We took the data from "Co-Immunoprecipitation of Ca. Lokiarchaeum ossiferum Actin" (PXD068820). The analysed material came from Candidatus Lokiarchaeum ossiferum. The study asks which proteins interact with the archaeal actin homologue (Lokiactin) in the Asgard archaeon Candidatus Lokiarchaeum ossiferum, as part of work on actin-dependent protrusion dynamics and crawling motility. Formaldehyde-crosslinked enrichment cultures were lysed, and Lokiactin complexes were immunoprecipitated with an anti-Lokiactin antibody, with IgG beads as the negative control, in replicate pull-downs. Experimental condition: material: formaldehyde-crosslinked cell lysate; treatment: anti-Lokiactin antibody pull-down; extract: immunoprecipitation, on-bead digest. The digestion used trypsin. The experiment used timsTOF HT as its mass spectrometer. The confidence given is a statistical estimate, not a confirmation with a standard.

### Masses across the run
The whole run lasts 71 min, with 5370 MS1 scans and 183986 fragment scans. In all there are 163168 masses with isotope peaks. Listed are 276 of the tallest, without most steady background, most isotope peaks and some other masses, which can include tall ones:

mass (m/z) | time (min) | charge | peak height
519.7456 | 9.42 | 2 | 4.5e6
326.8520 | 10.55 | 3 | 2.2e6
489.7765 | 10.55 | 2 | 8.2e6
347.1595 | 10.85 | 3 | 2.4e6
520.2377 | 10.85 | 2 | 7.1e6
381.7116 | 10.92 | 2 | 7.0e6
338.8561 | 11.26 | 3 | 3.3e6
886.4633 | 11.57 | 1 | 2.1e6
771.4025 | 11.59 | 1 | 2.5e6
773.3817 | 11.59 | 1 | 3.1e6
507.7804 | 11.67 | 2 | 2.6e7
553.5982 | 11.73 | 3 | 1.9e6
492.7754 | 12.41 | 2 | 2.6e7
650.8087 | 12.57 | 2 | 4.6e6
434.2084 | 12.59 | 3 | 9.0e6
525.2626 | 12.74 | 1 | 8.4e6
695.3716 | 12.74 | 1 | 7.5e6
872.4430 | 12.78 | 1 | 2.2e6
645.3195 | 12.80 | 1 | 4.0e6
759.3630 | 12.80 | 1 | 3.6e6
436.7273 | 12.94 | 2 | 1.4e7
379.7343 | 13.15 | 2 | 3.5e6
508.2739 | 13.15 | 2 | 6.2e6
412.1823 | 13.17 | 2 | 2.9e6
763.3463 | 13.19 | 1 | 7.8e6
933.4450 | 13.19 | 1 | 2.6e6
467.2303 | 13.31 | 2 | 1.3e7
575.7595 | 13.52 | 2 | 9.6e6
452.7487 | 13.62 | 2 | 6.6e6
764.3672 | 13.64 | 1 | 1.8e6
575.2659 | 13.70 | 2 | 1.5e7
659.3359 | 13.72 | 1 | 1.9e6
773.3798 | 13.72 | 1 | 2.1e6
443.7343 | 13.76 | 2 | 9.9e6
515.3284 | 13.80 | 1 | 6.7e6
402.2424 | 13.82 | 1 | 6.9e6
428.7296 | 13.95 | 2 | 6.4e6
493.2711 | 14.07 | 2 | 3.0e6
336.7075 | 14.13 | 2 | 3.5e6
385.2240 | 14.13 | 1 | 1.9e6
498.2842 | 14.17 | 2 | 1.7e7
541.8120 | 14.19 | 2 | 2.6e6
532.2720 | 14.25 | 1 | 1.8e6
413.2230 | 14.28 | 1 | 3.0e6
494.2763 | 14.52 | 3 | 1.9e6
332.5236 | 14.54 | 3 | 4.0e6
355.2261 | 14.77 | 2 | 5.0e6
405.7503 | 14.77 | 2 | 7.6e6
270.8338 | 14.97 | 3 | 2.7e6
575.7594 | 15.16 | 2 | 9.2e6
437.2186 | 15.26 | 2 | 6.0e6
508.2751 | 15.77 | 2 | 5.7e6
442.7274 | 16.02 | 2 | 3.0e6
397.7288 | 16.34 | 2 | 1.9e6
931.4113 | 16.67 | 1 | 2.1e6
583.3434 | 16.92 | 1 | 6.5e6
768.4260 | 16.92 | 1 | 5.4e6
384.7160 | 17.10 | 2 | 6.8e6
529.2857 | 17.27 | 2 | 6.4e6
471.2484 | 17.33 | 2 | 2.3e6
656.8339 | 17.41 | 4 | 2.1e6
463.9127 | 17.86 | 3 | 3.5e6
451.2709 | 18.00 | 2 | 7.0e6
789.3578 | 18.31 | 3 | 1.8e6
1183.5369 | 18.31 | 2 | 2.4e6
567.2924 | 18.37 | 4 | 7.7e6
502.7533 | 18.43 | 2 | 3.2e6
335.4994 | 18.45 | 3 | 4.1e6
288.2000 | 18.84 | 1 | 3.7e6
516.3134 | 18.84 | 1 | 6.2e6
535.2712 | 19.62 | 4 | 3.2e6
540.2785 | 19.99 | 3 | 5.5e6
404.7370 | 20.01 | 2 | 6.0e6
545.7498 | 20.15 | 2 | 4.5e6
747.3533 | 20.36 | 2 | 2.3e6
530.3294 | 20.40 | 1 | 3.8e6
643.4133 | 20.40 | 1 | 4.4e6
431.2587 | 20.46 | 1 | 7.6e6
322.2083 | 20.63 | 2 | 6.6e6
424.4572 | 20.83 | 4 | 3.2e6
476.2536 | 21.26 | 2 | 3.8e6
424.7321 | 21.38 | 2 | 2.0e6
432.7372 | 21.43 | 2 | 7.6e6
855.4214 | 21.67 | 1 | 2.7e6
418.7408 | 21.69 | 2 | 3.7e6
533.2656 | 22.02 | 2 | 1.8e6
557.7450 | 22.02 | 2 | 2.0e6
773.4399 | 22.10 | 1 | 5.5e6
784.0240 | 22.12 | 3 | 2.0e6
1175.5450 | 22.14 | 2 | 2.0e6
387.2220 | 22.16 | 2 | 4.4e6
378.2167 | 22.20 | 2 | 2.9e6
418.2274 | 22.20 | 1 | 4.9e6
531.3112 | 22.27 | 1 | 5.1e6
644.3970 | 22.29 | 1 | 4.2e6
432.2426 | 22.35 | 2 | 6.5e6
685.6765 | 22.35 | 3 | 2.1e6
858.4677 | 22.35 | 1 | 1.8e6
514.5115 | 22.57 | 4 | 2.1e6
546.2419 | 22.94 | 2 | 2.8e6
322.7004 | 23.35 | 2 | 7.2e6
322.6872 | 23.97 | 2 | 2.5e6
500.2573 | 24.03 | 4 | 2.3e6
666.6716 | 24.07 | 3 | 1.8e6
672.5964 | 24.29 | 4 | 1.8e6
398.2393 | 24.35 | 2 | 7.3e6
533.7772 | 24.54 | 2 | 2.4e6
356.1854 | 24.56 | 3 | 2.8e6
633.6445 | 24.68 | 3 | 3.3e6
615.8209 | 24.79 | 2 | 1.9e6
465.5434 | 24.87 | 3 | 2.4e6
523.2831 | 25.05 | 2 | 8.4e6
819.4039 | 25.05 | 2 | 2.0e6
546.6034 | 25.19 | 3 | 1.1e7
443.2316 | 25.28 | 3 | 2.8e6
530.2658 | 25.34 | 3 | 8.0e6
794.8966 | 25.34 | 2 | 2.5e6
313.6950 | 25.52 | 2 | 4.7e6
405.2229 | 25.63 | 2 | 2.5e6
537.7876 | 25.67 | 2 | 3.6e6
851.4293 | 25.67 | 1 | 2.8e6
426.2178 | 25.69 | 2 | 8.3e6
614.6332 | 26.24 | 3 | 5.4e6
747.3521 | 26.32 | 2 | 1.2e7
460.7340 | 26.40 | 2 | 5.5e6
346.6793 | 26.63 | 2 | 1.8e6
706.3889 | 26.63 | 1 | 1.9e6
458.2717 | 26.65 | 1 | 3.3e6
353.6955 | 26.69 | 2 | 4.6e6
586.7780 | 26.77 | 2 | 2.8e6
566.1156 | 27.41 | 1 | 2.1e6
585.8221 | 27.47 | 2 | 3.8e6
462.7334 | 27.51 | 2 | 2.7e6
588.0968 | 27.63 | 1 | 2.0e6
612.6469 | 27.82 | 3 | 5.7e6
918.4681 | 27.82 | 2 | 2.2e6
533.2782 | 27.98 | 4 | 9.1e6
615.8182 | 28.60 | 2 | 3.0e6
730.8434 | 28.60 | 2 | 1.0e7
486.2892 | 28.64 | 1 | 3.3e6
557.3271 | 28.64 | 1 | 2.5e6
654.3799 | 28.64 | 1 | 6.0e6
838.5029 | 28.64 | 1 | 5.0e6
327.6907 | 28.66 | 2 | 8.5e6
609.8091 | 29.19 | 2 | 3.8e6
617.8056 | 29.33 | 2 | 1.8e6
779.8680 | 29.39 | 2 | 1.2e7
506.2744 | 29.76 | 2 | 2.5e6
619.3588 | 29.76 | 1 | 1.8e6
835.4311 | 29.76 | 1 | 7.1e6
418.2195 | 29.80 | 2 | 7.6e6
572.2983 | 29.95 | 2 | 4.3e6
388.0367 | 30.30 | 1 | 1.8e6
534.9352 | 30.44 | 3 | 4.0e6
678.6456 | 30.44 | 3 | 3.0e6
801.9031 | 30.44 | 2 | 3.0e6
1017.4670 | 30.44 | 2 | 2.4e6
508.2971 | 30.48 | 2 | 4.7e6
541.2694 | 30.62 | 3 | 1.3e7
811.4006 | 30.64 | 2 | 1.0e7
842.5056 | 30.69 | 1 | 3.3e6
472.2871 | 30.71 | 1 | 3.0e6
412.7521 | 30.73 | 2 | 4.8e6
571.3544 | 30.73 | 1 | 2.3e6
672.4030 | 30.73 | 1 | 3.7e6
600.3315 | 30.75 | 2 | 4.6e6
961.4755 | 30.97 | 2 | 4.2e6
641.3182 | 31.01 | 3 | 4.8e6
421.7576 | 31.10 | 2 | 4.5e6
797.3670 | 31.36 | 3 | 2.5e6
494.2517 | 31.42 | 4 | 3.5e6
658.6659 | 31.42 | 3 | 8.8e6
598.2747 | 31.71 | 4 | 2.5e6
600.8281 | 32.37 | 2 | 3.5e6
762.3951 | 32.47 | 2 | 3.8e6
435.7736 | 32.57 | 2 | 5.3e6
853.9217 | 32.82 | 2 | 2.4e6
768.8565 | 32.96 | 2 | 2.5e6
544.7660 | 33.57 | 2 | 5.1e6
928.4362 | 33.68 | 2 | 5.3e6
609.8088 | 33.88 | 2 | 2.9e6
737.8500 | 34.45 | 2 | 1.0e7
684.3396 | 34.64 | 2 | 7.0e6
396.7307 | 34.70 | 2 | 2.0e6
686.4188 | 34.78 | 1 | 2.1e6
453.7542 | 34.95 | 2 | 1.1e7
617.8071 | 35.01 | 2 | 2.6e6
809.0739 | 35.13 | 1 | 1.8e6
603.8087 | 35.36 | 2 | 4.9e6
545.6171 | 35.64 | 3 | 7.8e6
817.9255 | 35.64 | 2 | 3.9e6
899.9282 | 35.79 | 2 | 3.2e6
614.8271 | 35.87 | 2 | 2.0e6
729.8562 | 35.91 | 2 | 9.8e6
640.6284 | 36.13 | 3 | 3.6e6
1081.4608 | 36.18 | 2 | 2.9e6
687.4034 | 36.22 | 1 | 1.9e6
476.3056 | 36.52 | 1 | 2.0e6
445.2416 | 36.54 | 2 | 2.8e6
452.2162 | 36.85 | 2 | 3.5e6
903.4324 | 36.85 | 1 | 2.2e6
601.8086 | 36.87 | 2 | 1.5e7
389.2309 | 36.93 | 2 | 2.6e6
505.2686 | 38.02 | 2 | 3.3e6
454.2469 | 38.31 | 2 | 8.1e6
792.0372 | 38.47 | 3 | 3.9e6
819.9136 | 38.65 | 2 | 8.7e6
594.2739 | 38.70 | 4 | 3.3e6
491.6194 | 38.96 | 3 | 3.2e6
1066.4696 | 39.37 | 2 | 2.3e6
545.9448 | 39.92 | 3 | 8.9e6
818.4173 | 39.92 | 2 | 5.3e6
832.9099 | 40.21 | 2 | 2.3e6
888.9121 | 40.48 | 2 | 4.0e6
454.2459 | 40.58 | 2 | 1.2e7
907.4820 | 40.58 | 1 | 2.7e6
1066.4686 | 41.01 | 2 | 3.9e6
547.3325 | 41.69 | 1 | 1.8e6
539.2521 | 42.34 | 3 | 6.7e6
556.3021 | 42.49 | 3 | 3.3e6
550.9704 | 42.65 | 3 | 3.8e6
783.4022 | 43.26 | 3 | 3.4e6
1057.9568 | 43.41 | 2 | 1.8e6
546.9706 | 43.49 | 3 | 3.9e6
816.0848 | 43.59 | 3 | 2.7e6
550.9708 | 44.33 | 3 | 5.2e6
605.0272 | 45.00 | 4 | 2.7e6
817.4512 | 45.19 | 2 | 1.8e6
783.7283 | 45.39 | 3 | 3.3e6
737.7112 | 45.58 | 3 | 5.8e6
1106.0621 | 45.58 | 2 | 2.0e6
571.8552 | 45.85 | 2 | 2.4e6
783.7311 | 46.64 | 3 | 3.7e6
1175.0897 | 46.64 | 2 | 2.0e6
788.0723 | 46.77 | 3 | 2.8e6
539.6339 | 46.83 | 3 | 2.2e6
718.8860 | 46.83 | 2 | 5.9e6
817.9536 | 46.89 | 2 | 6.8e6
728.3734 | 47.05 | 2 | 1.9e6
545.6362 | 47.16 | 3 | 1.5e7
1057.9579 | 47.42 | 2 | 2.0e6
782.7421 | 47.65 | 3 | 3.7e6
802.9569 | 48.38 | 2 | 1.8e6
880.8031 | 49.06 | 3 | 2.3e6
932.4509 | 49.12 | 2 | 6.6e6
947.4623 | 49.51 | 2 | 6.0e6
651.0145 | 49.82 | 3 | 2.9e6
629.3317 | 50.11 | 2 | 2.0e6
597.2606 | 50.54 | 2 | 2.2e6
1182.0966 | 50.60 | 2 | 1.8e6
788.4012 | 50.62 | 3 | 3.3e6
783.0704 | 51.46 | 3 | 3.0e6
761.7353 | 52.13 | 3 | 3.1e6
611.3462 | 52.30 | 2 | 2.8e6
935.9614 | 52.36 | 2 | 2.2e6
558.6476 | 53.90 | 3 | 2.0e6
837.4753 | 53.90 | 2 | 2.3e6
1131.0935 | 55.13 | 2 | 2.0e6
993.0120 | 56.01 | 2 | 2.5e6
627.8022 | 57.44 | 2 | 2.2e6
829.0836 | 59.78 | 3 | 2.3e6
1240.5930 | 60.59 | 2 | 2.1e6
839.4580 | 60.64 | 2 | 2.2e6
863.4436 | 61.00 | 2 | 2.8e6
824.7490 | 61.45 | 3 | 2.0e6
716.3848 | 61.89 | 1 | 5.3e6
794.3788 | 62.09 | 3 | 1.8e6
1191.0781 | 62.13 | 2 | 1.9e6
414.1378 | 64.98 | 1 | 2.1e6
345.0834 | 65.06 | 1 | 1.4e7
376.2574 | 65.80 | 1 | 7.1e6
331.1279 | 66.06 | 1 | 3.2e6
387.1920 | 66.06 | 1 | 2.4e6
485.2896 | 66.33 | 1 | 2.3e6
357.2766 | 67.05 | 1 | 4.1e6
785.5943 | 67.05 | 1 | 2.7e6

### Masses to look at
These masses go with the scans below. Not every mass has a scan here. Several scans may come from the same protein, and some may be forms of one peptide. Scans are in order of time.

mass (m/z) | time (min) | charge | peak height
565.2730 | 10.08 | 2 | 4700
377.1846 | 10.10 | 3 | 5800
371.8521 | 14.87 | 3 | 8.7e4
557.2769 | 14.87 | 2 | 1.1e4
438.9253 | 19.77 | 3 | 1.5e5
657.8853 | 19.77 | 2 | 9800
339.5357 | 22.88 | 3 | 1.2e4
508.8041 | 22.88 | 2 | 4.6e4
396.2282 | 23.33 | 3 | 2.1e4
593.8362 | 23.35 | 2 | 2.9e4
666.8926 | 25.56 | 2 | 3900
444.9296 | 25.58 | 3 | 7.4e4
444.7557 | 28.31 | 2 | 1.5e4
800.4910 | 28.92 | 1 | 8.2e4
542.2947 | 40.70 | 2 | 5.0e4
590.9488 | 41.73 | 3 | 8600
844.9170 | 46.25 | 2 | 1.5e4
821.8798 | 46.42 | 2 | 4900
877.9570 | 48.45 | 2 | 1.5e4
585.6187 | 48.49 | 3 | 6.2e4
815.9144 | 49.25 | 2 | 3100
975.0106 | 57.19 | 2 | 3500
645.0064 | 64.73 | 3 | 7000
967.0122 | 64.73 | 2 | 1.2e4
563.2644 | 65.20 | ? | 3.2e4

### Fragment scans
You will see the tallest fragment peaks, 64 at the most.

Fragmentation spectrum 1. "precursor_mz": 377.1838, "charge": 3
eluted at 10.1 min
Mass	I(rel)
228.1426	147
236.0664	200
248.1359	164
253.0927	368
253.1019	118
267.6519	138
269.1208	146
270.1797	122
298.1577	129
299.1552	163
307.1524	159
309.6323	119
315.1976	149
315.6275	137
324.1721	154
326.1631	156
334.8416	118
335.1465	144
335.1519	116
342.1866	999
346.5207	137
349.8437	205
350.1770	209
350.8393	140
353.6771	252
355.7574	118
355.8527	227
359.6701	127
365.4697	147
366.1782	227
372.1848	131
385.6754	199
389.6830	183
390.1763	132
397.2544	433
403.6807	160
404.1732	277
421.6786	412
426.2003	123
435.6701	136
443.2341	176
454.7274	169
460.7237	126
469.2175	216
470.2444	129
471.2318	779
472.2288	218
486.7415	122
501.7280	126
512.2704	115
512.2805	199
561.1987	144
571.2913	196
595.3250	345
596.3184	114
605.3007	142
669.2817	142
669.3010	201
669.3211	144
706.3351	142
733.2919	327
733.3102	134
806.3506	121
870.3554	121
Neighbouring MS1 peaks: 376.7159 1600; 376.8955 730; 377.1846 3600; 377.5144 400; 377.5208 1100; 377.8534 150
Fragment assignments: 397.2544: y3; 512.2805: y4; 228.1426: b2; 342.1866: b3; 471.2318: b4; 309.6323: b5++; 733.2919: b6; 870.3554: b7; 248.1359: y4-NH3++; 385.6754: y6-H2O++; 324.1721: b3-H2O; 806.3506: b7-CH4SO; 443.2341: a4; 355.8527: parent-CH4SO+++; 366.1782: internal DHL
Suggested sequence: RANEM[+15.9949]DHLK, probability 0.99
Source protein: Uncharacterized protein (NEF87_004051, A0ABY6HWK5)

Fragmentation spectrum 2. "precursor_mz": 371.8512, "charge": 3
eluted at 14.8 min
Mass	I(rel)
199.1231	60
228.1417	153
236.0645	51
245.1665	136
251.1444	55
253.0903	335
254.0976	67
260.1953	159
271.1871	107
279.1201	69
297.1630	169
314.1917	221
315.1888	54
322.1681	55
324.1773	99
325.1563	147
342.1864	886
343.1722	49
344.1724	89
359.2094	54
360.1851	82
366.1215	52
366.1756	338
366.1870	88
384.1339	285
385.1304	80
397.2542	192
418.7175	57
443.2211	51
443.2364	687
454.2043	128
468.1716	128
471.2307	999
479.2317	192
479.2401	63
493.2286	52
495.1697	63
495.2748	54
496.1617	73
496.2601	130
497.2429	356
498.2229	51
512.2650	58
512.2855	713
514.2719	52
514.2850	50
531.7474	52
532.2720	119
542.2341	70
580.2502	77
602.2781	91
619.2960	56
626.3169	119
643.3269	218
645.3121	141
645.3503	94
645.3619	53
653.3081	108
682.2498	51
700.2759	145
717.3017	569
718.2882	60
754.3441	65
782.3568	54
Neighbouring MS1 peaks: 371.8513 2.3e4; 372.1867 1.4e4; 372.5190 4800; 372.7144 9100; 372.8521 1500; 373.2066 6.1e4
Against scan 1, this peptide measures about 16.00 Da lighter. Shared peaks include scan 1's b2, b3, b4, y3 and y4. Shifted by that mass: that scan's b6 to 717.3017.
Fragment assignments: 260.1953: y2; 397.2542: y3; 512.2855: y4; 643.3269: y5; 322.1681: y5++; 479.2317: y8++; 228.1417: b2; 342.1864: b3; 471.2307: b4; 602.2781: b5; 717.3017: b6; 754.3441: y6-H2O; 324.1773: b3-H2O; 325.1563: b3-NH3; 454.2043: b4-NH3; 700.2759: b6-NH3; 314.1917: a3; 443.2364: a4; 366.1756: parent-NH3+++; 384.1339: internal MDH
Suggested sequence: RANEMDHLK, probability 0.99
Source protein: Uncharacterized protein (NEF87_004051, A0ABY6HWK5)

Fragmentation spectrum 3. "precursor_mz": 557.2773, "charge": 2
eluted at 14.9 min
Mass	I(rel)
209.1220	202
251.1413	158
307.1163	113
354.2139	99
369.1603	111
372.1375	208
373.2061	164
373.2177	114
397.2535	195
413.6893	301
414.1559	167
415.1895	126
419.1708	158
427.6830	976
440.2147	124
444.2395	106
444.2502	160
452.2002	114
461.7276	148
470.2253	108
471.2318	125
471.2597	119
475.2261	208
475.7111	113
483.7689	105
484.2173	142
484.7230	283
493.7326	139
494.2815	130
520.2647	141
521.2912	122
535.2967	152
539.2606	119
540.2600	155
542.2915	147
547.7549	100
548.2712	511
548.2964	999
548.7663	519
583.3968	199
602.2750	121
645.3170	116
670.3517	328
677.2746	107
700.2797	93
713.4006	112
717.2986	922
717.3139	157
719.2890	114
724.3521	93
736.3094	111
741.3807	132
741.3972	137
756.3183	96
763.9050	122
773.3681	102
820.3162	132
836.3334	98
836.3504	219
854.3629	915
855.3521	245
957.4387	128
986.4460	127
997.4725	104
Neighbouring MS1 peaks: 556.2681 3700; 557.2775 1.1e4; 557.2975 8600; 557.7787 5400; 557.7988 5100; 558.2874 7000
Same neutral mass as scan 2, at another charge and at about the same time. Shared peaks include scan 2's b4, b5, b6 and y3.
Fragment assignments: 397.2535: y3; 957.4387: y8; 471.2318: b4; 602.2750: b5; 717.2986: b6; 854.3629: b7; 427.6830: b7++; 484.2173: b8++; 494.2815: y4-H2O; 470.2253: y8-H2O++; 700.2797: b6-NH3; 836.3504: b7-H2O; 419.1708: b7-NH3++; 475.2261: b8-H2O++; 475.7111: b8-NH3++; 548.2712: parent-H2O++; 548.7663: parent-NH3++
Suggested sequence: RANEMDHLK, probability 0.98
Source protein: Uncharacterized protein (NEF87_004051, A0ABY6HWK5)

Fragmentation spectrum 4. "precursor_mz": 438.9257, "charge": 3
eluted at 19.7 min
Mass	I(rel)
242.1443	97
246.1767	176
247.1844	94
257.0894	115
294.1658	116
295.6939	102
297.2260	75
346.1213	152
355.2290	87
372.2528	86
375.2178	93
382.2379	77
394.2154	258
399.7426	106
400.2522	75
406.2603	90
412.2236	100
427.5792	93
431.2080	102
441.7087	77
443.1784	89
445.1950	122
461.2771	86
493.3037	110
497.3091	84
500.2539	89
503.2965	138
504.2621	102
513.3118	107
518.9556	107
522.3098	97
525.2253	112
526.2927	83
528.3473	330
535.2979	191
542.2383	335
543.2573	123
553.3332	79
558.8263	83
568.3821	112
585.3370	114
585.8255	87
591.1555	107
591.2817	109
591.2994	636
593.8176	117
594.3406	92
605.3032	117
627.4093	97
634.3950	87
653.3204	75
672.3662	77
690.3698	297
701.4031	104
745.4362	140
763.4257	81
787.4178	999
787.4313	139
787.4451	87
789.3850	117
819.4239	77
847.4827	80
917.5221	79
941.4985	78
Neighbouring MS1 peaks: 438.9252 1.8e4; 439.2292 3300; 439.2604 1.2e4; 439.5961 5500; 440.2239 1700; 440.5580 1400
Fragment assignments: 246.1767: y2; 375.2178: y3; 504.2621: y4; 591.2994: y5; 690.3698: y6; 787.4178: y7; 394.2154: y7++; 400.2522: b4; 528.3473: b5; 406.2603: b8++; 535.2979: b10++; 672.3662: y6-H2O; 382.2379: b4-H2O; 526.2927: b10-H2O++; 346.1213: internal SEE; 445.1950: internal VSEE
Suggested sequence: KASLKPVSEEVK, probability 0.99
Source protein: Uncharacterized protein (NEF87_004051, A0ABY6HWK5)

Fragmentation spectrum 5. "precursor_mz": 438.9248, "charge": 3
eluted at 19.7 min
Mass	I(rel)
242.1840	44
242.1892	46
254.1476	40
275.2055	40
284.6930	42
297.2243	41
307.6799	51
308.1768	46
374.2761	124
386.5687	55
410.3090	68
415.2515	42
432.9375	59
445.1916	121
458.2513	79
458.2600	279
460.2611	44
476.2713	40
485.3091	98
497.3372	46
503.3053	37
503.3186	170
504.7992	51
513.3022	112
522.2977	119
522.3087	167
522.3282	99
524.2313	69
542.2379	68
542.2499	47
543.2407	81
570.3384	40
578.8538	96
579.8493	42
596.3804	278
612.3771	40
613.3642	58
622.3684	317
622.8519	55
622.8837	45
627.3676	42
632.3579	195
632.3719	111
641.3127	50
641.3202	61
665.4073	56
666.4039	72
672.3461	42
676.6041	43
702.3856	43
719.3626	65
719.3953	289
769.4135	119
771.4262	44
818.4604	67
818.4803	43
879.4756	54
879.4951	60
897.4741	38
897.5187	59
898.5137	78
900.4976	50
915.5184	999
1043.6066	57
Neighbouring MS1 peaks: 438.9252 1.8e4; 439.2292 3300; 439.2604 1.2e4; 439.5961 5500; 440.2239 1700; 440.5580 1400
Fragment assignments: 275.2055: y2; 374.2761: y3; 503.3186: y4; 632.3579: y5; 719.3953: y6; 818.4604: y7; 915.5184: y8; 458.2600: y8++; 1043.6066: y9; 522.3087: y9++; 578.8538: y10++; 622.3684: y11++; 596.3804: b6; 485.3091: y4-H2O; 307.6799: y5-H2O++; 308.1768: y5-NH3++; 897.5187: y8-H2O; 513.3022: y9-H2O++; 570.3384: y10-NH3++; 613.3642: y11-H2O++; 254.1476: b3-H2O; 665.4073: b7-H2O; 242.1840: internal LK; 445.1916: internal VSEE; 641.3127: internal PVSEEV
Suggested sequence: ASLKPVSEEVKK, probability 0.99
Source protein: Uncharacterized protein (NEF87_004051, A0ABY6HWK5)

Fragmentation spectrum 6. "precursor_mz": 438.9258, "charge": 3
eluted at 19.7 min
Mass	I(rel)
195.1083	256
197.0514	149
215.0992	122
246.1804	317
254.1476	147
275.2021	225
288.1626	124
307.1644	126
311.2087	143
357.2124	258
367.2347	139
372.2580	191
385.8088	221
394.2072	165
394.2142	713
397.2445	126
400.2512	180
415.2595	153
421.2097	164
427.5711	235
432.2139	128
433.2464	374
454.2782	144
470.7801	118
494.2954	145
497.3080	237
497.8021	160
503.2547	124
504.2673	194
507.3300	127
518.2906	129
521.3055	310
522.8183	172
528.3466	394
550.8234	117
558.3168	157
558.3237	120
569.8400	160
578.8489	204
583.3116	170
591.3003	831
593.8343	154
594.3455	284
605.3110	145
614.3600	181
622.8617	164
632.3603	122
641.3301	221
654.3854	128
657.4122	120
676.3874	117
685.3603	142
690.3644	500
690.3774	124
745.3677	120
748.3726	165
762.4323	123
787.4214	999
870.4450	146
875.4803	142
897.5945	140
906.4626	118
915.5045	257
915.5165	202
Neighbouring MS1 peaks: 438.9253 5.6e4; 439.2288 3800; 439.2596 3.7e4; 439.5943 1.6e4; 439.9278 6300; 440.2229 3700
The same precursor as scan 4 and at about the same time. The peaks in common include that scan's b4, b5, y2, y4, y5, y6, y7 and y7++.
Fragment assignments: 246.1804: y2; 504.2673: y4; 591.3003: y5; 690.3644: y6; 787.4214: y7; 394.2142: y7++; 915.5165: y8; 558.3168: y10++; 593.8343: y11++; 400.2512: b4; 528.3466: b5; 470.7801: b9++; 357.2124: y3-H2O; 397.2445: b8-H2O++; 372.2580: a4; 433.2464: parent-NH3+++
Suggested sequence: KASLKPVSEEVK, probability 0.99
Source protein: Uncharacterized protein (NEF87_004051, A0ABY6HWK5)

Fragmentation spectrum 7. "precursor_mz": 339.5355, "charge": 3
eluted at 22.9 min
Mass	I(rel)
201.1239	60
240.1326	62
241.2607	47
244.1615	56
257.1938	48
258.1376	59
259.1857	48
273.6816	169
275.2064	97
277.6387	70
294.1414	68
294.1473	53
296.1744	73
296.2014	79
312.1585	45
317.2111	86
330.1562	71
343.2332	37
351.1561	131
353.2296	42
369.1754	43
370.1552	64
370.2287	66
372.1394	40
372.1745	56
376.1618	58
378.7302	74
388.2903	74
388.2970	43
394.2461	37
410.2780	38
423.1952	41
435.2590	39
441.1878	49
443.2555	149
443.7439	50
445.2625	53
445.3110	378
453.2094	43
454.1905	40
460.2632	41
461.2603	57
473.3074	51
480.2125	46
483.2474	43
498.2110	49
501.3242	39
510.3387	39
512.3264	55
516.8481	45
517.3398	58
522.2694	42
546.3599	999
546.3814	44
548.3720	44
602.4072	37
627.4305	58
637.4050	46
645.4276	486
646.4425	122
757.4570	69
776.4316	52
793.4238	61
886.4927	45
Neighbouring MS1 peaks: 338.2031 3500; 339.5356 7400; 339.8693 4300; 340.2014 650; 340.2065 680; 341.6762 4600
Fragment assignments: 275.2064: y2; 388.2903: y3; 445.3110: y4; 546.3599: y5; 273.6816: y5++; 645.4276: y6; 372.1745: b3; 257.1938: y2-H2O; 378.7302: y7-H2O++; 443.2555: y8-H2O++; 443.7439: y8-NH3++; 201.1239: internal VT
Suggested sequence: LEEVTGLKK, probability 0.95
Source protein: Uncharacterized protein (NEF87_004051, A0ABY6HWK5)

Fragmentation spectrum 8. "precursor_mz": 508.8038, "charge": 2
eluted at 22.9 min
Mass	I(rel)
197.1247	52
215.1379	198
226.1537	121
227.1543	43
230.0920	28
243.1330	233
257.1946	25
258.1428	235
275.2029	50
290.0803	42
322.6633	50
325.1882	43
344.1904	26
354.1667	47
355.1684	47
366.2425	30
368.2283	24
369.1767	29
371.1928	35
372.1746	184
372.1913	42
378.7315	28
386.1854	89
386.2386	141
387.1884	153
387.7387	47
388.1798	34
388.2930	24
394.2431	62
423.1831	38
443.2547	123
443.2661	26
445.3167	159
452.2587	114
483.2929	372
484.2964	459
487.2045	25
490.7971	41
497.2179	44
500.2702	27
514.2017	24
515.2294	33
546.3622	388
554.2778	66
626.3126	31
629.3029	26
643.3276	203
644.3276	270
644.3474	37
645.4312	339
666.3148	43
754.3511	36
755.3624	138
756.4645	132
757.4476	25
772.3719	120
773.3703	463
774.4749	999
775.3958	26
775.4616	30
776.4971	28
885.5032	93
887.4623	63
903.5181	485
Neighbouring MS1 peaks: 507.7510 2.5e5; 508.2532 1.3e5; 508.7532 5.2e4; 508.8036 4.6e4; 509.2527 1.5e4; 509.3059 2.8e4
Same neutral mass as scan 7, in a different charge state and at about the same time. Shared peaks include that scan's b3, y2, y3, y4, y5 and y6.
Fragment assignments: 275.2029: y2; 388.2930: y3; 445.3167: y4; 546.3622: y5; 645.4312: y6; 774.4749: y7; 387.7387: y7++; 903.5181: y8; 452.2587: y8++; 243.1330: b2; 372.1746: b3; 629.3029: b6; 756.4645: y7-H2O; 757.4476: y7-NH3; 378.7315: y7-H2O++; 885.5032: y8-H2O; 443.2547: y8-H2O++; 354.1667: b3-H2O; 554.2778: b5-H2O; 215.1379: a2; 258.1428: internal VTG; 387.1884: internal EVTG
Suggested sequence: LEEVTGLKK, probability 0.99
Source protein: Uncharacterized protein (NEF87_004051, A0ABY6HWK5)

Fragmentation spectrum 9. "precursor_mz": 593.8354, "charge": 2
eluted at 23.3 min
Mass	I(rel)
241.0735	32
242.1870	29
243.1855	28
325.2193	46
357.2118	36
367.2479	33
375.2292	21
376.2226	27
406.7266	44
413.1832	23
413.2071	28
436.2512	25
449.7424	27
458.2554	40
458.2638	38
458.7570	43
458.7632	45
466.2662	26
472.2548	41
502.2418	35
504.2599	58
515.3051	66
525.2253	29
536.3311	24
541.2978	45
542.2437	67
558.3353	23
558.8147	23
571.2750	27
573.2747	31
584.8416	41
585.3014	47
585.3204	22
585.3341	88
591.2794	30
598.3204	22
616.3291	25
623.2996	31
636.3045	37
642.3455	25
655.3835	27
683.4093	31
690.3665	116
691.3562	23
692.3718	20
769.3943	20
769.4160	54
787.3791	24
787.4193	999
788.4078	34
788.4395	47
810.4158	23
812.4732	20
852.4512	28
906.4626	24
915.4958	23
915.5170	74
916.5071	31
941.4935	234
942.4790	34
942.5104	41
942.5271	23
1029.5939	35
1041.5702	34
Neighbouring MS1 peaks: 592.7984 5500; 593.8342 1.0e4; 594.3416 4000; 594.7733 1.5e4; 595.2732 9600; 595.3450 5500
Compared with scan 5, this peptide measures about 128.10 Da lighter. Shifted by that mass: scan 5's y4 to 375.2292 (y3 here), y5 to 504.2599 (y4 here), y7 to 690.3665 (y6 here), y8 to 787.4193 (y7 here), y9 to 915.5170 (y8 here).
Fragment assignments: 375.2292: y3; 504.2599: y4; 690.3665: y6; 787.4193: y7; 915.5170: y8; 458.2638: y8++; 683.4093: b7; 406.7266: b8++; 941.4935: b9; 357.2118: y3-H2O; 769.4160: y7-H2O; 449.7424: y8-NH3++; 584.8416: parent-H2O++; 585.3204: parent-NH3++; 242.1870: internal LK; 542.2437: internal PVSEE
Suggested sequence: ASLKPVSEEVK, probability 0.99
Source protein: Uncharacterized protein (NEF87_004051, A0ABY6HWK5)

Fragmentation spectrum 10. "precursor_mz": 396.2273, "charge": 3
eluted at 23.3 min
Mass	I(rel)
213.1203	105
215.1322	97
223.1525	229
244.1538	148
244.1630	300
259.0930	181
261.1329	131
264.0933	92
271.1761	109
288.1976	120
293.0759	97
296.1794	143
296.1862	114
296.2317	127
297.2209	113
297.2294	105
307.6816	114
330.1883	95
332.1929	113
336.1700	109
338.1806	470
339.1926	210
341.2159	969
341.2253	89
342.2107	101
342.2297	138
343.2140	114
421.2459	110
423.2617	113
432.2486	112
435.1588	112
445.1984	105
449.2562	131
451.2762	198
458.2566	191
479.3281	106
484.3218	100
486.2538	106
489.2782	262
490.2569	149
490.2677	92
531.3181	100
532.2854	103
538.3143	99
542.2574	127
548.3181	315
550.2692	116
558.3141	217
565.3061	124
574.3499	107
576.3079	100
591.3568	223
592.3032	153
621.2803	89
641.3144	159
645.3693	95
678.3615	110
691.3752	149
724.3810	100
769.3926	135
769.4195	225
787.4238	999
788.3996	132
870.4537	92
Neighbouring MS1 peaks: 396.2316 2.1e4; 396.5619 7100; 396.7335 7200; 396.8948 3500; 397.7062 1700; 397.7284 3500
Compared with scan 5, this peptide measures about 128.09 Da lighter. Shifted by that mass, divided by the ion's charge: that scan's y8 to 787.4238 (y7 here), y9++ to 458.2566 (y8++ here), y11++ to 558.3141 (y10++ here).
Fragment assignments: 787.4238: y7; 458.2566: y8++; 558.3141: y10++; 342.2107: b7++; 486.2538: y4-H2O; 769.4195: y7-H2O; 449.2562: y8-H2O++; 244.1630: a3; 641.3144: internal PVSEEV
Suggested sequence: ASLKPVSEEVK, probability 0.90
Source protein: Uncharacterized protein (NEF87_004051, A0ABY6HWK5)

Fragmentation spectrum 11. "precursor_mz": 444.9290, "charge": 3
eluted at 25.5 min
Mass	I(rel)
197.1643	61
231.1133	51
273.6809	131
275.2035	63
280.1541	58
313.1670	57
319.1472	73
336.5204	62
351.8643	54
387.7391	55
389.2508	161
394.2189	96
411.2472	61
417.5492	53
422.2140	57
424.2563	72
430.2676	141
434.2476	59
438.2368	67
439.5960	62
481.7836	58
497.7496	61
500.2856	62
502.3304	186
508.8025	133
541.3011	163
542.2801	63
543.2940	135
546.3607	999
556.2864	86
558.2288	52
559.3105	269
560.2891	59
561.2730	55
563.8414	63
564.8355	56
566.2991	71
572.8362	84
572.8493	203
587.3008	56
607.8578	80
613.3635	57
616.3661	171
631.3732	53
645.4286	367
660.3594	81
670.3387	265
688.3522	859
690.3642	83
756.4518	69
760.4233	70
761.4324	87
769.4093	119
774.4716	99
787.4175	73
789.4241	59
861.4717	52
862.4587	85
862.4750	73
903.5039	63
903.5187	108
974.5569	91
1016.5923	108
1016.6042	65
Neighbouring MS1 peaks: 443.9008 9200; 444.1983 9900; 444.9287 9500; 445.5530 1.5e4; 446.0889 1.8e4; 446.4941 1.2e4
Compared with scan 8, the neutral mass is about 316.17 Da heavier. The peaks in common include scan 8's y2, y5, y6, y7, y7++ and y8. Moved by the same mass: scan 8's b2 to 559.3105 (b5 here), b3 to 688.3522 (b6 here).
Fragment assignments: 275.2035: y2; 546.3607: y5; 273.6809: y5++; 645.4286: y6; 774.4716: y7; 387.7391: y7++; 903.5187: y8; 1016.6042: y9; 508.8025: y9++; 572.8493: y10++; 616.3661: y11++; 411.2472: y11+++; 430.2676: b4; 559.3105: b5; 280.1541: b5++; 688.3522: b6; 787.4175: b7; 394.2189: b7++; 756.4518: y7-H2O; 500.2856: y9-NH3++; 563.8414: y10-H2O++; 607.8578: y11-NH3++; 541.3011: b5-H2O; 542.2801: b5-NH3; 670.3387: b6-H2O; 769.4093: b7-H2O; 660.3594: a6
Suggested sequence: TSKLEEVTGLKK, probability 0.99
Source protein: Uncharacterized protein (NEF87_004051, A0ABY6HWK5)

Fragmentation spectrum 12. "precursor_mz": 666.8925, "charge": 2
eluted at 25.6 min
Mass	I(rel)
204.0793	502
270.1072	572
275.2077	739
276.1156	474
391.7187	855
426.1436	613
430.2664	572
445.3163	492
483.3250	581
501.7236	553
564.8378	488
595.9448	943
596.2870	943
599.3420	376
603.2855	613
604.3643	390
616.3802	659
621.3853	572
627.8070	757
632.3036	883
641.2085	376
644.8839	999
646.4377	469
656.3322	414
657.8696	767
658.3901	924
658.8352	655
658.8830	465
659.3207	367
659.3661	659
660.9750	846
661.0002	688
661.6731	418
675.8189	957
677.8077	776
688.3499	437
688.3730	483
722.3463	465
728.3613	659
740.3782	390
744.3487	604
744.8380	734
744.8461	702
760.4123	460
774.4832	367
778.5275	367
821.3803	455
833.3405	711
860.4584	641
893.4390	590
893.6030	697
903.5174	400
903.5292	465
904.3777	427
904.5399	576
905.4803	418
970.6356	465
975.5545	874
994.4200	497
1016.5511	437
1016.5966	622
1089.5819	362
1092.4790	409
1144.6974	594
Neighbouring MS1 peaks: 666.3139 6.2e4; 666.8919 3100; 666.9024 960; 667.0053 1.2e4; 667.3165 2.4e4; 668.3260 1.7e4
Same neutral mass as scan 11, in a different charge state and at about the same time. Shared peaks include scan 11's b4, b6, y2, y7, y8 and y9.
Fragment assignments: 275.2077: y2; 445.3163: y4; 774.4832: y7; 903.5174: y8; 1016.5966: y9; 1144.6974: y10; 430.2664: b4; 688.3499: b6; 658.3901: parent-NH3++
Suggested sequence: TSKLEEVTGLKK, probability 0.90
Source protein: Uncharacterized protein (NEF87_004051, A0ABY6HWK5)

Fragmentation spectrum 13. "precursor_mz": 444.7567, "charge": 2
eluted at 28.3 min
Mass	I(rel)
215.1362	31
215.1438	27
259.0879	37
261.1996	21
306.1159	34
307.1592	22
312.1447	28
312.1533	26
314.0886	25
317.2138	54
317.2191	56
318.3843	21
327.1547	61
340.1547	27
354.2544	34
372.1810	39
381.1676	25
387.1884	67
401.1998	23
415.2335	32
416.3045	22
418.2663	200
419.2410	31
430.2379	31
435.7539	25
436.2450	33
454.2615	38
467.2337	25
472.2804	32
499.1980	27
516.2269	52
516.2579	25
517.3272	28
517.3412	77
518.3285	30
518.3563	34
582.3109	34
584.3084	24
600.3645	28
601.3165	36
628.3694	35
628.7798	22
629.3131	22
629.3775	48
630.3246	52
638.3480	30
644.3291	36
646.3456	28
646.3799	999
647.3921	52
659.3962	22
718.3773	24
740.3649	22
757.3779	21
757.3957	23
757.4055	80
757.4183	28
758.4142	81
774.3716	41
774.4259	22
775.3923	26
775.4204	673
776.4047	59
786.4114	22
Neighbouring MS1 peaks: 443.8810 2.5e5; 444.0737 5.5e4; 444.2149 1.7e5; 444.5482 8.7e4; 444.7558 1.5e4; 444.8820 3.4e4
Compared with scan 7, the neutral mass is about 128.09 Da lighter. The peaks in common include scan 7's b3. Moved by the same mass: that scan's y4 to 317.2191 (y3 here), y5 to 418.2663 (y4 here), y6 to 517.3412 (y5 here).
Fragment assignments: 317.2191: y3; 418.2663: y4; 517.3412: y5; 646.3799: y6; 775.4204: y7; 372.1810: b3; 629.3131: b6; 628.3694: y6-H2O; 757.4055: y7-H2O; 215.1362: a2; 601.3165: a6; 435.7539: parent-H2O++; 436.2450: parent-NH3++; 387.1884: internal EVTG
Suggested sequence: LEEVTGLK, probability 0.98
Source protein: Uncharacterized protein (NEF87_004051, A0ABY6HWK5)

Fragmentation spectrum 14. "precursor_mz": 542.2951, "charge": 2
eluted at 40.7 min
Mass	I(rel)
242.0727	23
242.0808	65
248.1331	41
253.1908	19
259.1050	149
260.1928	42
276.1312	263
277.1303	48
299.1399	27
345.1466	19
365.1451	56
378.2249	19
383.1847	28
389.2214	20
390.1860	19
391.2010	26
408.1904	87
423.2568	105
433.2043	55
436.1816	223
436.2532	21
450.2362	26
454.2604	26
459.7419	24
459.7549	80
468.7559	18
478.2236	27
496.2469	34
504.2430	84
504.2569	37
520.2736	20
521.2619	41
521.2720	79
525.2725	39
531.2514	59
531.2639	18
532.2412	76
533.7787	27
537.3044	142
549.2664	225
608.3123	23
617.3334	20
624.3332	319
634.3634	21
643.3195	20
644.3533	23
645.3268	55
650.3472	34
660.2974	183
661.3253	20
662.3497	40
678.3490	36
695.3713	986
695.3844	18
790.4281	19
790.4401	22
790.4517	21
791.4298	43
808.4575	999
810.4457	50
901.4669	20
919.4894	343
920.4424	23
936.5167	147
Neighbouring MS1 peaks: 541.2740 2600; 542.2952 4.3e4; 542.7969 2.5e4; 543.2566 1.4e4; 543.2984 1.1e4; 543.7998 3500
Fragment assignments: 260.1928: y2; 423.2568: y3; 537.3044: y4; 624.3332: y5; 695.3713: y6; 808.4575: y7; 936.5167: y8; 468.7559: y8++; 276.1312: b2; 389.2214: b3; 661.3253: b6; 520.2736: y4-NH3; 678.3490: y6-NH3; 790.4401: y7-H2O; 791.4298: y7-NH3; 919.4894: y8-NH3; 459.7549: y8-H2O++; 259.1050: b2-NH3; 643.3195: b6-H2O; 920.4424: b8-NH3; 533.7787: parent-NH3++; 365.1451: internal SNY; 436.1816: internal ASNY
Suggested sequence: FQIASNYLK, probability 0.99
Source protein: Uncharacterized protein (NEF87_004051, A0ABY6HWK5)

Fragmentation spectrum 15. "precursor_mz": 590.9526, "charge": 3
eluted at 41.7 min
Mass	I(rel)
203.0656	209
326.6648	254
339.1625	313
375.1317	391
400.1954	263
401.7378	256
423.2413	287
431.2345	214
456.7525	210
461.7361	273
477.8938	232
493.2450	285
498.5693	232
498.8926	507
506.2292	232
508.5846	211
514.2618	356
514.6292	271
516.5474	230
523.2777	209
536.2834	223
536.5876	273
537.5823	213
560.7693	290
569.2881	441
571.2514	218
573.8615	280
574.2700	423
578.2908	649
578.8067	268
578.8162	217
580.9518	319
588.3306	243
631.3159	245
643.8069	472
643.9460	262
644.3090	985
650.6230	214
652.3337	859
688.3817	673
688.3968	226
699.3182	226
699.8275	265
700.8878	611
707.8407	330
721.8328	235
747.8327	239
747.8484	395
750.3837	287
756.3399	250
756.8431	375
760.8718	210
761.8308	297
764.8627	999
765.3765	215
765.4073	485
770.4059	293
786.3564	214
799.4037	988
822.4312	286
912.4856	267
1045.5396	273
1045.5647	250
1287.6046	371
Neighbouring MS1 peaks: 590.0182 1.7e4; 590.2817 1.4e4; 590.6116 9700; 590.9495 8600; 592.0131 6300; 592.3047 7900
Fragment assignments: 652.3337: y5; 799.4037: y6; 912.4856: y7; 456.7525: y7++; 514.2618: y8++; 578.2908: y9++; 643.8069: y10++; 707.8407: y11++; 764.8627: y12++; 569.2881: y9-H2O++; 375.1317: internal MQD; 506.2292: internal TEM[+15.9949]K
Suggested sequence: ELNQMQDLFTEM[+15.9949]KK, probability 0.99
Source protein: Uncharacterized protein (NEF87_004051, A0ABY6HWK5)

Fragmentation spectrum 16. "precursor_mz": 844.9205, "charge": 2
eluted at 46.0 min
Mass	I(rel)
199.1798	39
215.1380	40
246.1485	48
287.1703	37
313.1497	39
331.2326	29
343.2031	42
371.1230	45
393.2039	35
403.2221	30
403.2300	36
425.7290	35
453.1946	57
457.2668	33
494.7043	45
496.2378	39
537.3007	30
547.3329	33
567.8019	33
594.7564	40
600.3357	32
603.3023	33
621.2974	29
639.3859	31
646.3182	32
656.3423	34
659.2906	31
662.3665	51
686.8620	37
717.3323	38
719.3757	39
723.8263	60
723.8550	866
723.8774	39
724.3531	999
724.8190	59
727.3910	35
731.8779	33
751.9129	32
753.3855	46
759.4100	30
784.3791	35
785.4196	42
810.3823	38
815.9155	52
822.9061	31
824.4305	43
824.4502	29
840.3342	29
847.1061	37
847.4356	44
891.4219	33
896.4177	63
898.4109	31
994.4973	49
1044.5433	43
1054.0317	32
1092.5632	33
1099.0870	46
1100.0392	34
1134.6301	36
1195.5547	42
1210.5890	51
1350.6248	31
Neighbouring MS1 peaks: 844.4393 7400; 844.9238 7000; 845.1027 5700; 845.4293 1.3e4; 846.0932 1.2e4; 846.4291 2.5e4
Fragment assignments: 331.2326: y3; 719.3757: y6; 847.4356: y7; 994.4973: y8; 723.8550: y12++; 215.1380: a2; 453.1946: internal PPEE; 724.3531: y12++ iso1
Suggested sequence: EIPPEEFQEMQALK, probability 0.90
Source protein: Uncharacterized protein (NEF87_004051, A0ABY6HWK5)

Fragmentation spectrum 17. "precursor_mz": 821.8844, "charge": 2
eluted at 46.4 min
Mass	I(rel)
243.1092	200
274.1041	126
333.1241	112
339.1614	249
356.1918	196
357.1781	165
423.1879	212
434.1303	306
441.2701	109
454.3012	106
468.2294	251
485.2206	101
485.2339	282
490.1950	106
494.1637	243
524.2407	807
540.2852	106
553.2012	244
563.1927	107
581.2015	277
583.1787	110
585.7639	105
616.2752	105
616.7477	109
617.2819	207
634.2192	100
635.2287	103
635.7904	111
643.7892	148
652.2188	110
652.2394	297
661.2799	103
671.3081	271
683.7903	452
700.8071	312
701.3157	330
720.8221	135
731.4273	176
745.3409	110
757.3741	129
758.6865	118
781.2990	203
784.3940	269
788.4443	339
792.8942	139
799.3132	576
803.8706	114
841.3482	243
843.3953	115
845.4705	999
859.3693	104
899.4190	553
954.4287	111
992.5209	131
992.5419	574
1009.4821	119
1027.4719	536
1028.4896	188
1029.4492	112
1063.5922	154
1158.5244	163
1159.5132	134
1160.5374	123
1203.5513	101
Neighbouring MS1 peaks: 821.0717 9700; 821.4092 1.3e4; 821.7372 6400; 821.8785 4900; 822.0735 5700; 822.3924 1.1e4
Compared with scan 15, the neutral mass is about 128.08 Da lighter. Shifted by that mass, divided by the ion's charge: scan 15's y5 to 524.2407 (y4 here), y6 to 671.3081 (y5 here), y7 to 784.3940 (y6 here), y11++ to 643.7892 (y10++ here), y12++ to 700.8071 (y11++ here).
Fragment assignments: 423.1879: y3; 524.2407: y4; 671.3081: y5; 784.3940: y6; 899.4190: y7; 1027.4719: y8; 1158.5244: y9; 643.7892: y10++; 700.8071: y11++; 357.1781: b3; 485.2339: b4; 616.2752: b5; 859.3693: b7; 1009.4821: y8-H2O; 339.1614: b3-H2O; 841.3482: b7-H2O; 954.4287: b8-H2O; 1203.5513: b10-NH3; 356.1918: internal LNQ
Suggested sequence: ELNQMQDLFTEM[+15.9949]K, probability 0.99
Source protein: Uncharacterized protein (NEF87_004051, A0ABY6HWK5)

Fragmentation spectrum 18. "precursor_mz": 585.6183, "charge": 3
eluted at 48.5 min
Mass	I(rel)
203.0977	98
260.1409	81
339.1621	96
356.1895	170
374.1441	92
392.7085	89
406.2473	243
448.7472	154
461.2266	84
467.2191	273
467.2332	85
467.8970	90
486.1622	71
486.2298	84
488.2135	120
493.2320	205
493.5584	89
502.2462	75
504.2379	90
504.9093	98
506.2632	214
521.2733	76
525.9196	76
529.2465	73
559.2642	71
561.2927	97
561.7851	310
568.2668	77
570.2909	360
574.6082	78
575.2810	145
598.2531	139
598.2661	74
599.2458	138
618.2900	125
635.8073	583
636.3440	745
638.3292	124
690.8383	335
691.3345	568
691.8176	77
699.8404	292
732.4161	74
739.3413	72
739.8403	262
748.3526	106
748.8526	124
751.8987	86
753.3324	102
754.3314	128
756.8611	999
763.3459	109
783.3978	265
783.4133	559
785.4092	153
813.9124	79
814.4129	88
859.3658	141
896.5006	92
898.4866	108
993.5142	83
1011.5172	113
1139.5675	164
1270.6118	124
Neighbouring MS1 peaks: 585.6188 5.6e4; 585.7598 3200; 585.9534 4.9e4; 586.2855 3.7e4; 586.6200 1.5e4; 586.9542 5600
Relative to scan 15, this peptide measures about 16.00 Da lighter. Moved by the same mass, divided by the ion's charge: scan 15's y5 to 636.3440, y6 to 783.4133, y7 to 896.5006, y7++ to 448.7472, y8++ to 506.2632.
Fragment assignments: 406.2473: y3; 636.3440: y5; 783.4133: y6; 896.5006: y7; 448.7472: y7++; 1011.5172: y8; 506.2632: y8++; 1139.5675: y9; 570.2909: y9++; 1270.6118: y10; 635.8073: y10++; 699.8404: y11++; 756.8611: y12++; 504.9093: y12+++; 859.3658: b7; 993.5142: y8-H2O; 561.2927: y9-H2O++; 561.7851: y9-NH3++; 690.8383: y11-H2O++; 691.3345: y11-NH3++; 748.3526: y12-NH3++; 339.1621: b3-H2O; 467.2191: b4-H2O; 598.2661: b5-H2O; 599.2458: b5-NH3; 260.1409: internal MK; 356.1895: internal LNQ; 488.2135: internal MQDL; 748.8526: y12-NH3++ iso1
Suggested sequence: ELNQMQDLFTEMKK, probability 0.99
Source protein: Uncharacterized protein (NEF87_004051, A0ABY6HWK5)

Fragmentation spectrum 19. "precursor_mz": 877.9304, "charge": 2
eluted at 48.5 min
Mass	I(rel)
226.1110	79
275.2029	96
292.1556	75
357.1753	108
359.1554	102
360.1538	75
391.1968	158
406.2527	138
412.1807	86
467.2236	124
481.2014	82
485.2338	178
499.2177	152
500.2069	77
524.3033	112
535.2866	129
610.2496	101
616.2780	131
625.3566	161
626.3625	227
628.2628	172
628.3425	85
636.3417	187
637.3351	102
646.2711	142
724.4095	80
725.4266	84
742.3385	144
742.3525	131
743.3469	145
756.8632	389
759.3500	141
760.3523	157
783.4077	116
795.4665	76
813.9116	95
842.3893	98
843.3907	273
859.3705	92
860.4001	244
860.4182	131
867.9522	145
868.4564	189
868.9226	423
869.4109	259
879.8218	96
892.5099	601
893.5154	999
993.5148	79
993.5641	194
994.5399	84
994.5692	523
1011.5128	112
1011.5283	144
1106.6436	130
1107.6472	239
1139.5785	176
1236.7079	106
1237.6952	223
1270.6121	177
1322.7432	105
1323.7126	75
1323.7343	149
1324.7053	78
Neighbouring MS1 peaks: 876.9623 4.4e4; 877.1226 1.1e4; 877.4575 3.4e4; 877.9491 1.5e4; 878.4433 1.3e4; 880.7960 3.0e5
The same neutral mass as scan 18, in a different charge state and at about the same time. The peaks in common include scan 18's b7, y3, y5, y6, y8, y9, y10 and y12++.
Fragment assignments: 275.2029: y2; 406.2527: y3; 535.2866: y4; 636.3417: y5; 783.4077: y6; 1011.5128: y8; 1139.5785: y9; 1270.6121: y10; 756.8632: y12++; 357.1753: b3; 485.2338: b4; 616.2780: b5; 859.3705: b7; 993.5148: y8-H2O; 467.2236: b4-H2O; 868.9226: parent-H2O++; 869.4109: parent-NH3++
Suggested sequence: ELNQMQDLFTEMKK, probability 0.99
Source protein: Uncharacterized protein (NEF87_004051, A0ABY6HWK5)

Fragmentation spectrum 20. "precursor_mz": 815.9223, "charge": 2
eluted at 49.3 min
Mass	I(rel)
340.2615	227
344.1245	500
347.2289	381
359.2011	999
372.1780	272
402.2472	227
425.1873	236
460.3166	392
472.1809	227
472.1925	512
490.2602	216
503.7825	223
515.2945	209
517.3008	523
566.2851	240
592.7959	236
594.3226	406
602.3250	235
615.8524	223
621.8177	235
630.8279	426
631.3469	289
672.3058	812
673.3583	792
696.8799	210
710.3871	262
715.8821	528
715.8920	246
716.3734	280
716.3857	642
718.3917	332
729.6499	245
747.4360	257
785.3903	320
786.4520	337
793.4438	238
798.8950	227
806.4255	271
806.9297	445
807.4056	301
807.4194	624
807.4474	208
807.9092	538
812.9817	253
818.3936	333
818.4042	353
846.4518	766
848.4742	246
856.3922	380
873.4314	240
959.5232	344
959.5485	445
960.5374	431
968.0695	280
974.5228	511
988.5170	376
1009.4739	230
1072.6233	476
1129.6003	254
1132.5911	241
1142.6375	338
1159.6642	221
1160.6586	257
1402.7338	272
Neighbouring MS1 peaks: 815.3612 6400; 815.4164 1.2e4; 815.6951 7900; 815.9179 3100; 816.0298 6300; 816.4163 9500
Fragment assignments: 347.2289: y3; 460.3166: y4; 718.3917: y6; 846.4518: y7; 959.5485: y8; 1072.6233: y9; 1159.6642: y10; 1402.7338: y12; 344.1245: b3; 472.1809: b4; 672.3058: b6; 785.3903: b7; 1142.6375: y10-NH3; 806.9297: parent-H2O++; 807.4056: parent-NH3++; 372.1780: internal EEL; 807.9092: parent-NH3++ iso1; 1160.6586: y10 iso1
Suggested sequence: PMDQSLLQEELLSK, probability 0.99
Source protein: Uncharacterized protein (NEF87_004051, A0ABY6HWK5)

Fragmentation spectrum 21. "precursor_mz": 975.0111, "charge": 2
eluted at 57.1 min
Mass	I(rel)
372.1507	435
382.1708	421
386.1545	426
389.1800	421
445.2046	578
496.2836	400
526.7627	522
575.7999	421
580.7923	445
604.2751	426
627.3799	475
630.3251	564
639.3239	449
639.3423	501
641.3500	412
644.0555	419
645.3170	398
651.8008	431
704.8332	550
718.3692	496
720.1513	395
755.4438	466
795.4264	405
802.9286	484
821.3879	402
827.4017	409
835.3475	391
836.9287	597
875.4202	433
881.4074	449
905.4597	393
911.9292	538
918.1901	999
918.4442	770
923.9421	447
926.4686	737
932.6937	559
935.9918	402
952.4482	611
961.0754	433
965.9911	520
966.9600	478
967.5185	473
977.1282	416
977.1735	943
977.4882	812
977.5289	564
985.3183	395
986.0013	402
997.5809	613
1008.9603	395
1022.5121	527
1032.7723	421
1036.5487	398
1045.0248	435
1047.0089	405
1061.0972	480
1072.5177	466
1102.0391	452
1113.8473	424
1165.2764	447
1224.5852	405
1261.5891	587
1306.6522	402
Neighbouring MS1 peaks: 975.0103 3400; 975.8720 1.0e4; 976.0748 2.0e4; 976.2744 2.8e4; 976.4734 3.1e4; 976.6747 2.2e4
Fragment assignments: 627.3799: y6; 755.4438: y7; 997.5809: y9; 881.4074: b8; 952.4482: b9; 445.2046: b4-H2O; 965.9911: parent-H2O++
Suggested sequence: FDVTASLM[+15.9949]AEIQQAPALK, probability 0.60
Source protein: Uncharacterized protein (NEF87_004051, A0ABY6HWK5), if the peptide is right

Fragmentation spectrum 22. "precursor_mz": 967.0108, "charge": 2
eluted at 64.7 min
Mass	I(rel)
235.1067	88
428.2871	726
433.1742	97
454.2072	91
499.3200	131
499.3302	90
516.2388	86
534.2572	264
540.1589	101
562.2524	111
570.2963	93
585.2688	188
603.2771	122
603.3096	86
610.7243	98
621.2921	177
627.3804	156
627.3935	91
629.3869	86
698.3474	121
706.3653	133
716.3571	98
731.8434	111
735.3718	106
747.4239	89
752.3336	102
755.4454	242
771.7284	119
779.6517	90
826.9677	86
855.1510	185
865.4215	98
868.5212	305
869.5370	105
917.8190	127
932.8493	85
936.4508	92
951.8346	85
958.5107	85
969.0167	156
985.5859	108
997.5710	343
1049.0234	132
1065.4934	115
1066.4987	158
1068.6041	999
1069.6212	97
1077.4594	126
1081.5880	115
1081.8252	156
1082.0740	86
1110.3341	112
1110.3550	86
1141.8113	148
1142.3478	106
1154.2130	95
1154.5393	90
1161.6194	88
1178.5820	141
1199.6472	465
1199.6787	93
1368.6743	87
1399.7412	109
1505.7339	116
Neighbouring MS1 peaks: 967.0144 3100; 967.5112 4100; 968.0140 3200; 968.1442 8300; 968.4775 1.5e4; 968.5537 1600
Fragment assignments: 428.2871: y4; 499.3200: y5; 627.3804: y6; 755.4454: y7; 868.5212: y8; 997.5710: y9; 1068.6041: y10; 1199.6472: y11; 1399.7412: y13; 534.2572: b5; 621.2921: b6; 865.4215: b8; 936.4508: b9; 1065.4934: b10; 1178.5820: b11; 1505.7339: b14; 826.9677: y16-H2O++; 516.2388: b5-H2O; 603.2771: b6-H2O; 716.3571: b7-H2O; 235.1067: a2; 958.5107: parent-NH3++
Suggested sequence: FDVTASLMAEIQQAPALK, probability 0.99
Source protein: Uncharacterized protein (NEF87_004051, A0ABY6HWK5)

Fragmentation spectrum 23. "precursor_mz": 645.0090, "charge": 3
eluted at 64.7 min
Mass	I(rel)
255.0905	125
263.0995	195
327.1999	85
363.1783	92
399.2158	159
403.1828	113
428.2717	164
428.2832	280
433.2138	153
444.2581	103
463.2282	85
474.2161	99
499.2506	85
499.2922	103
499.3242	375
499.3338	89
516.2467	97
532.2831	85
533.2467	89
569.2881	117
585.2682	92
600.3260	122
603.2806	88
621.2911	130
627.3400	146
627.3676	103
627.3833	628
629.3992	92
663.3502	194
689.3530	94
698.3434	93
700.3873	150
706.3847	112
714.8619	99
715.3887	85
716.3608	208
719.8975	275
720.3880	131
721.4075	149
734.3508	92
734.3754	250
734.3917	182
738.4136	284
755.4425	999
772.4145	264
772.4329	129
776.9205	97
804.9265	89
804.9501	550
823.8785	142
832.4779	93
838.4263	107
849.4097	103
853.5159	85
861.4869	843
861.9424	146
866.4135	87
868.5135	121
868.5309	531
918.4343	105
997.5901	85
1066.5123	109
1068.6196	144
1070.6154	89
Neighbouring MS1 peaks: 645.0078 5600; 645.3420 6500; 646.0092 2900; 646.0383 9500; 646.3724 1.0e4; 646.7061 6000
Same neutral mass as scan 22, in a different charge state and at about the same time. Shared peaks include scan 22's b6, y4, y5, y6, y7, y8 and y10.
Fragment assignments: 428.2832: y4; 499.3242: y5; 627.3833: y6; 755.4425: y7; 868.5309: y8; 499.2922: y9++; 1068.6196: y10; 600.3260: y11++; 700.3873: y13++; 263.0995: b2; 621.2911: b6; 734.3754: b7; 738.4136: y7-NH3; 516.2467: b5-H2O; 603.2806: b6-H2O; 716.3608: b7-H2O; 918.4343: b9-H2O; 499.2506: internal EIQQ
Suggested sequence: FDVTASLMAEIQQAPALK, probability 0.99
Source protein: Uncharacterized protein (NEF87_004051, A0ABY6HWK5)

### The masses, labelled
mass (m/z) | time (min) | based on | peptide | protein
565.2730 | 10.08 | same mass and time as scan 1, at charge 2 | RANEM[+15.9949]DHLK | Uncharacterized protein (A0ABY6HWK5)
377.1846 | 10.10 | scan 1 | RANEM[+15.9949]DHLK | Uncharacterized protein (A0ABY6HWK5)
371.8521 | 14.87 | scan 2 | RANEMDHLK | Uncharacterized protein (A0ABY6HWK5)
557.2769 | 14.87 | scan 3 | RANEMDHLK | Uncharacterized protein (A0ABY6HWK5)
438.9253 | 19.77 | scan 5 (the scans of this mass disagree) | ASLKPVSEEVKK | Uncharacterized protein (A0ABY6HWK5)
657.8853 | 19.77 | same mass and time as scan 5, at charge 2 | ASLKPVSEEVKK | Uncharacterized protein (A0ABY6HWK5)
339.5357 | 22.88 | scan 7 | LEEVTGLKK | Uncharacterized protein (A0ABY6HWK5)
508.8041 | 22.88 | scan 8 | LEEVTGLKK | Uncharacterized protein (A0ABY6HWK5)
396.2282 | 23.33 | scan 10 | ASLKPVSEEVK | Uncharacterized protein (A0ABY6HWK5)
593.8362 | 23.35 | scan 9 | ASLKPVSEEVK | Uncharacterized protein (A0ABY6HWK5)
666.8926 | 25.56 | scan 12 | TSKLEEVTGLKK | Uncharacterized protein (A0ABY6HWK5)
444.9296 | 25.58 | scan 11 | TSKLEEVTGLKK | Uncharacterized protein (A0ABY6HWK5)
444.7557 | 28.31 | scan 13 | LEEVTGLK | Uncharacterized protein (A0ABY6HWK5)
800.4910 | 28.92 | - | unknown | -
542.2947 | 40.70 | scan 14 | FQIASNYLK | Uncharacterized protein (A0ABY6HWK5)
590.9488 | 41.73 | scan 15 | ELNQMQDLFTEM[+15.9949]KK | Uncharacterized protein (A0ABY6HWK5)
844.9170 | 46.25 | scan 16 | EIPPEEFQEMQALK | Uncharacterized protein (A0ABY6HWK5)
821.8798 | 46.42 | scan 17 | ELNQMQDLFTEM[+15.9949]K | Uncharacterized protein (A0ABY6HWK5)
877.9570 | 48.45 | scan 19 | ELNQMQDLFTEMKK | Uncharacterized protein (A0ABY6HWK5)
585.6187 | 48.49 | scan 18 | ELNQMQDLFTEMKK | Uncharacterized protein (A0ABY6HWK5)
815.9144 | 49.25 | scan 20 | PMDQSLLQEELLSK | Uncharacterized protein (A0ABY6HWK5)
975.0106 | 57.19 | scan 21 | FDVTASLM[+15.9949]AEIQQAPALK (uncertain) | Uncharacterized protein (A0ABY6HWK5), if the peptide is right
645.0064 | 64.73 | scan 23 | FDVTASLMAEIQQAPALK | Uncharacterized protein (A0ABY6HWK5)
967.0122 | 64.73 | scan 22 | FDVTASLMAEIQQAPALK | Uncharacterized protein (A0ABY6HWK5)
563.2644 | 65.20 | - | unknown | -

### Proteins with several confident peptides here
- Scans 1, 2, 3, 4, 5, 6, 7, 8, 9, 10, 11, 12, 13, 14, 15, 16, 17, 18, 19, 20, 22 and 23: 13 peptides of Uncharacterized protein (NEF87_004051, A0ABY6HWK5). These scans cover residues 253-275, 282-319, 343-374 and 377-385 of its 488 residues. Scan 21 may belong here too.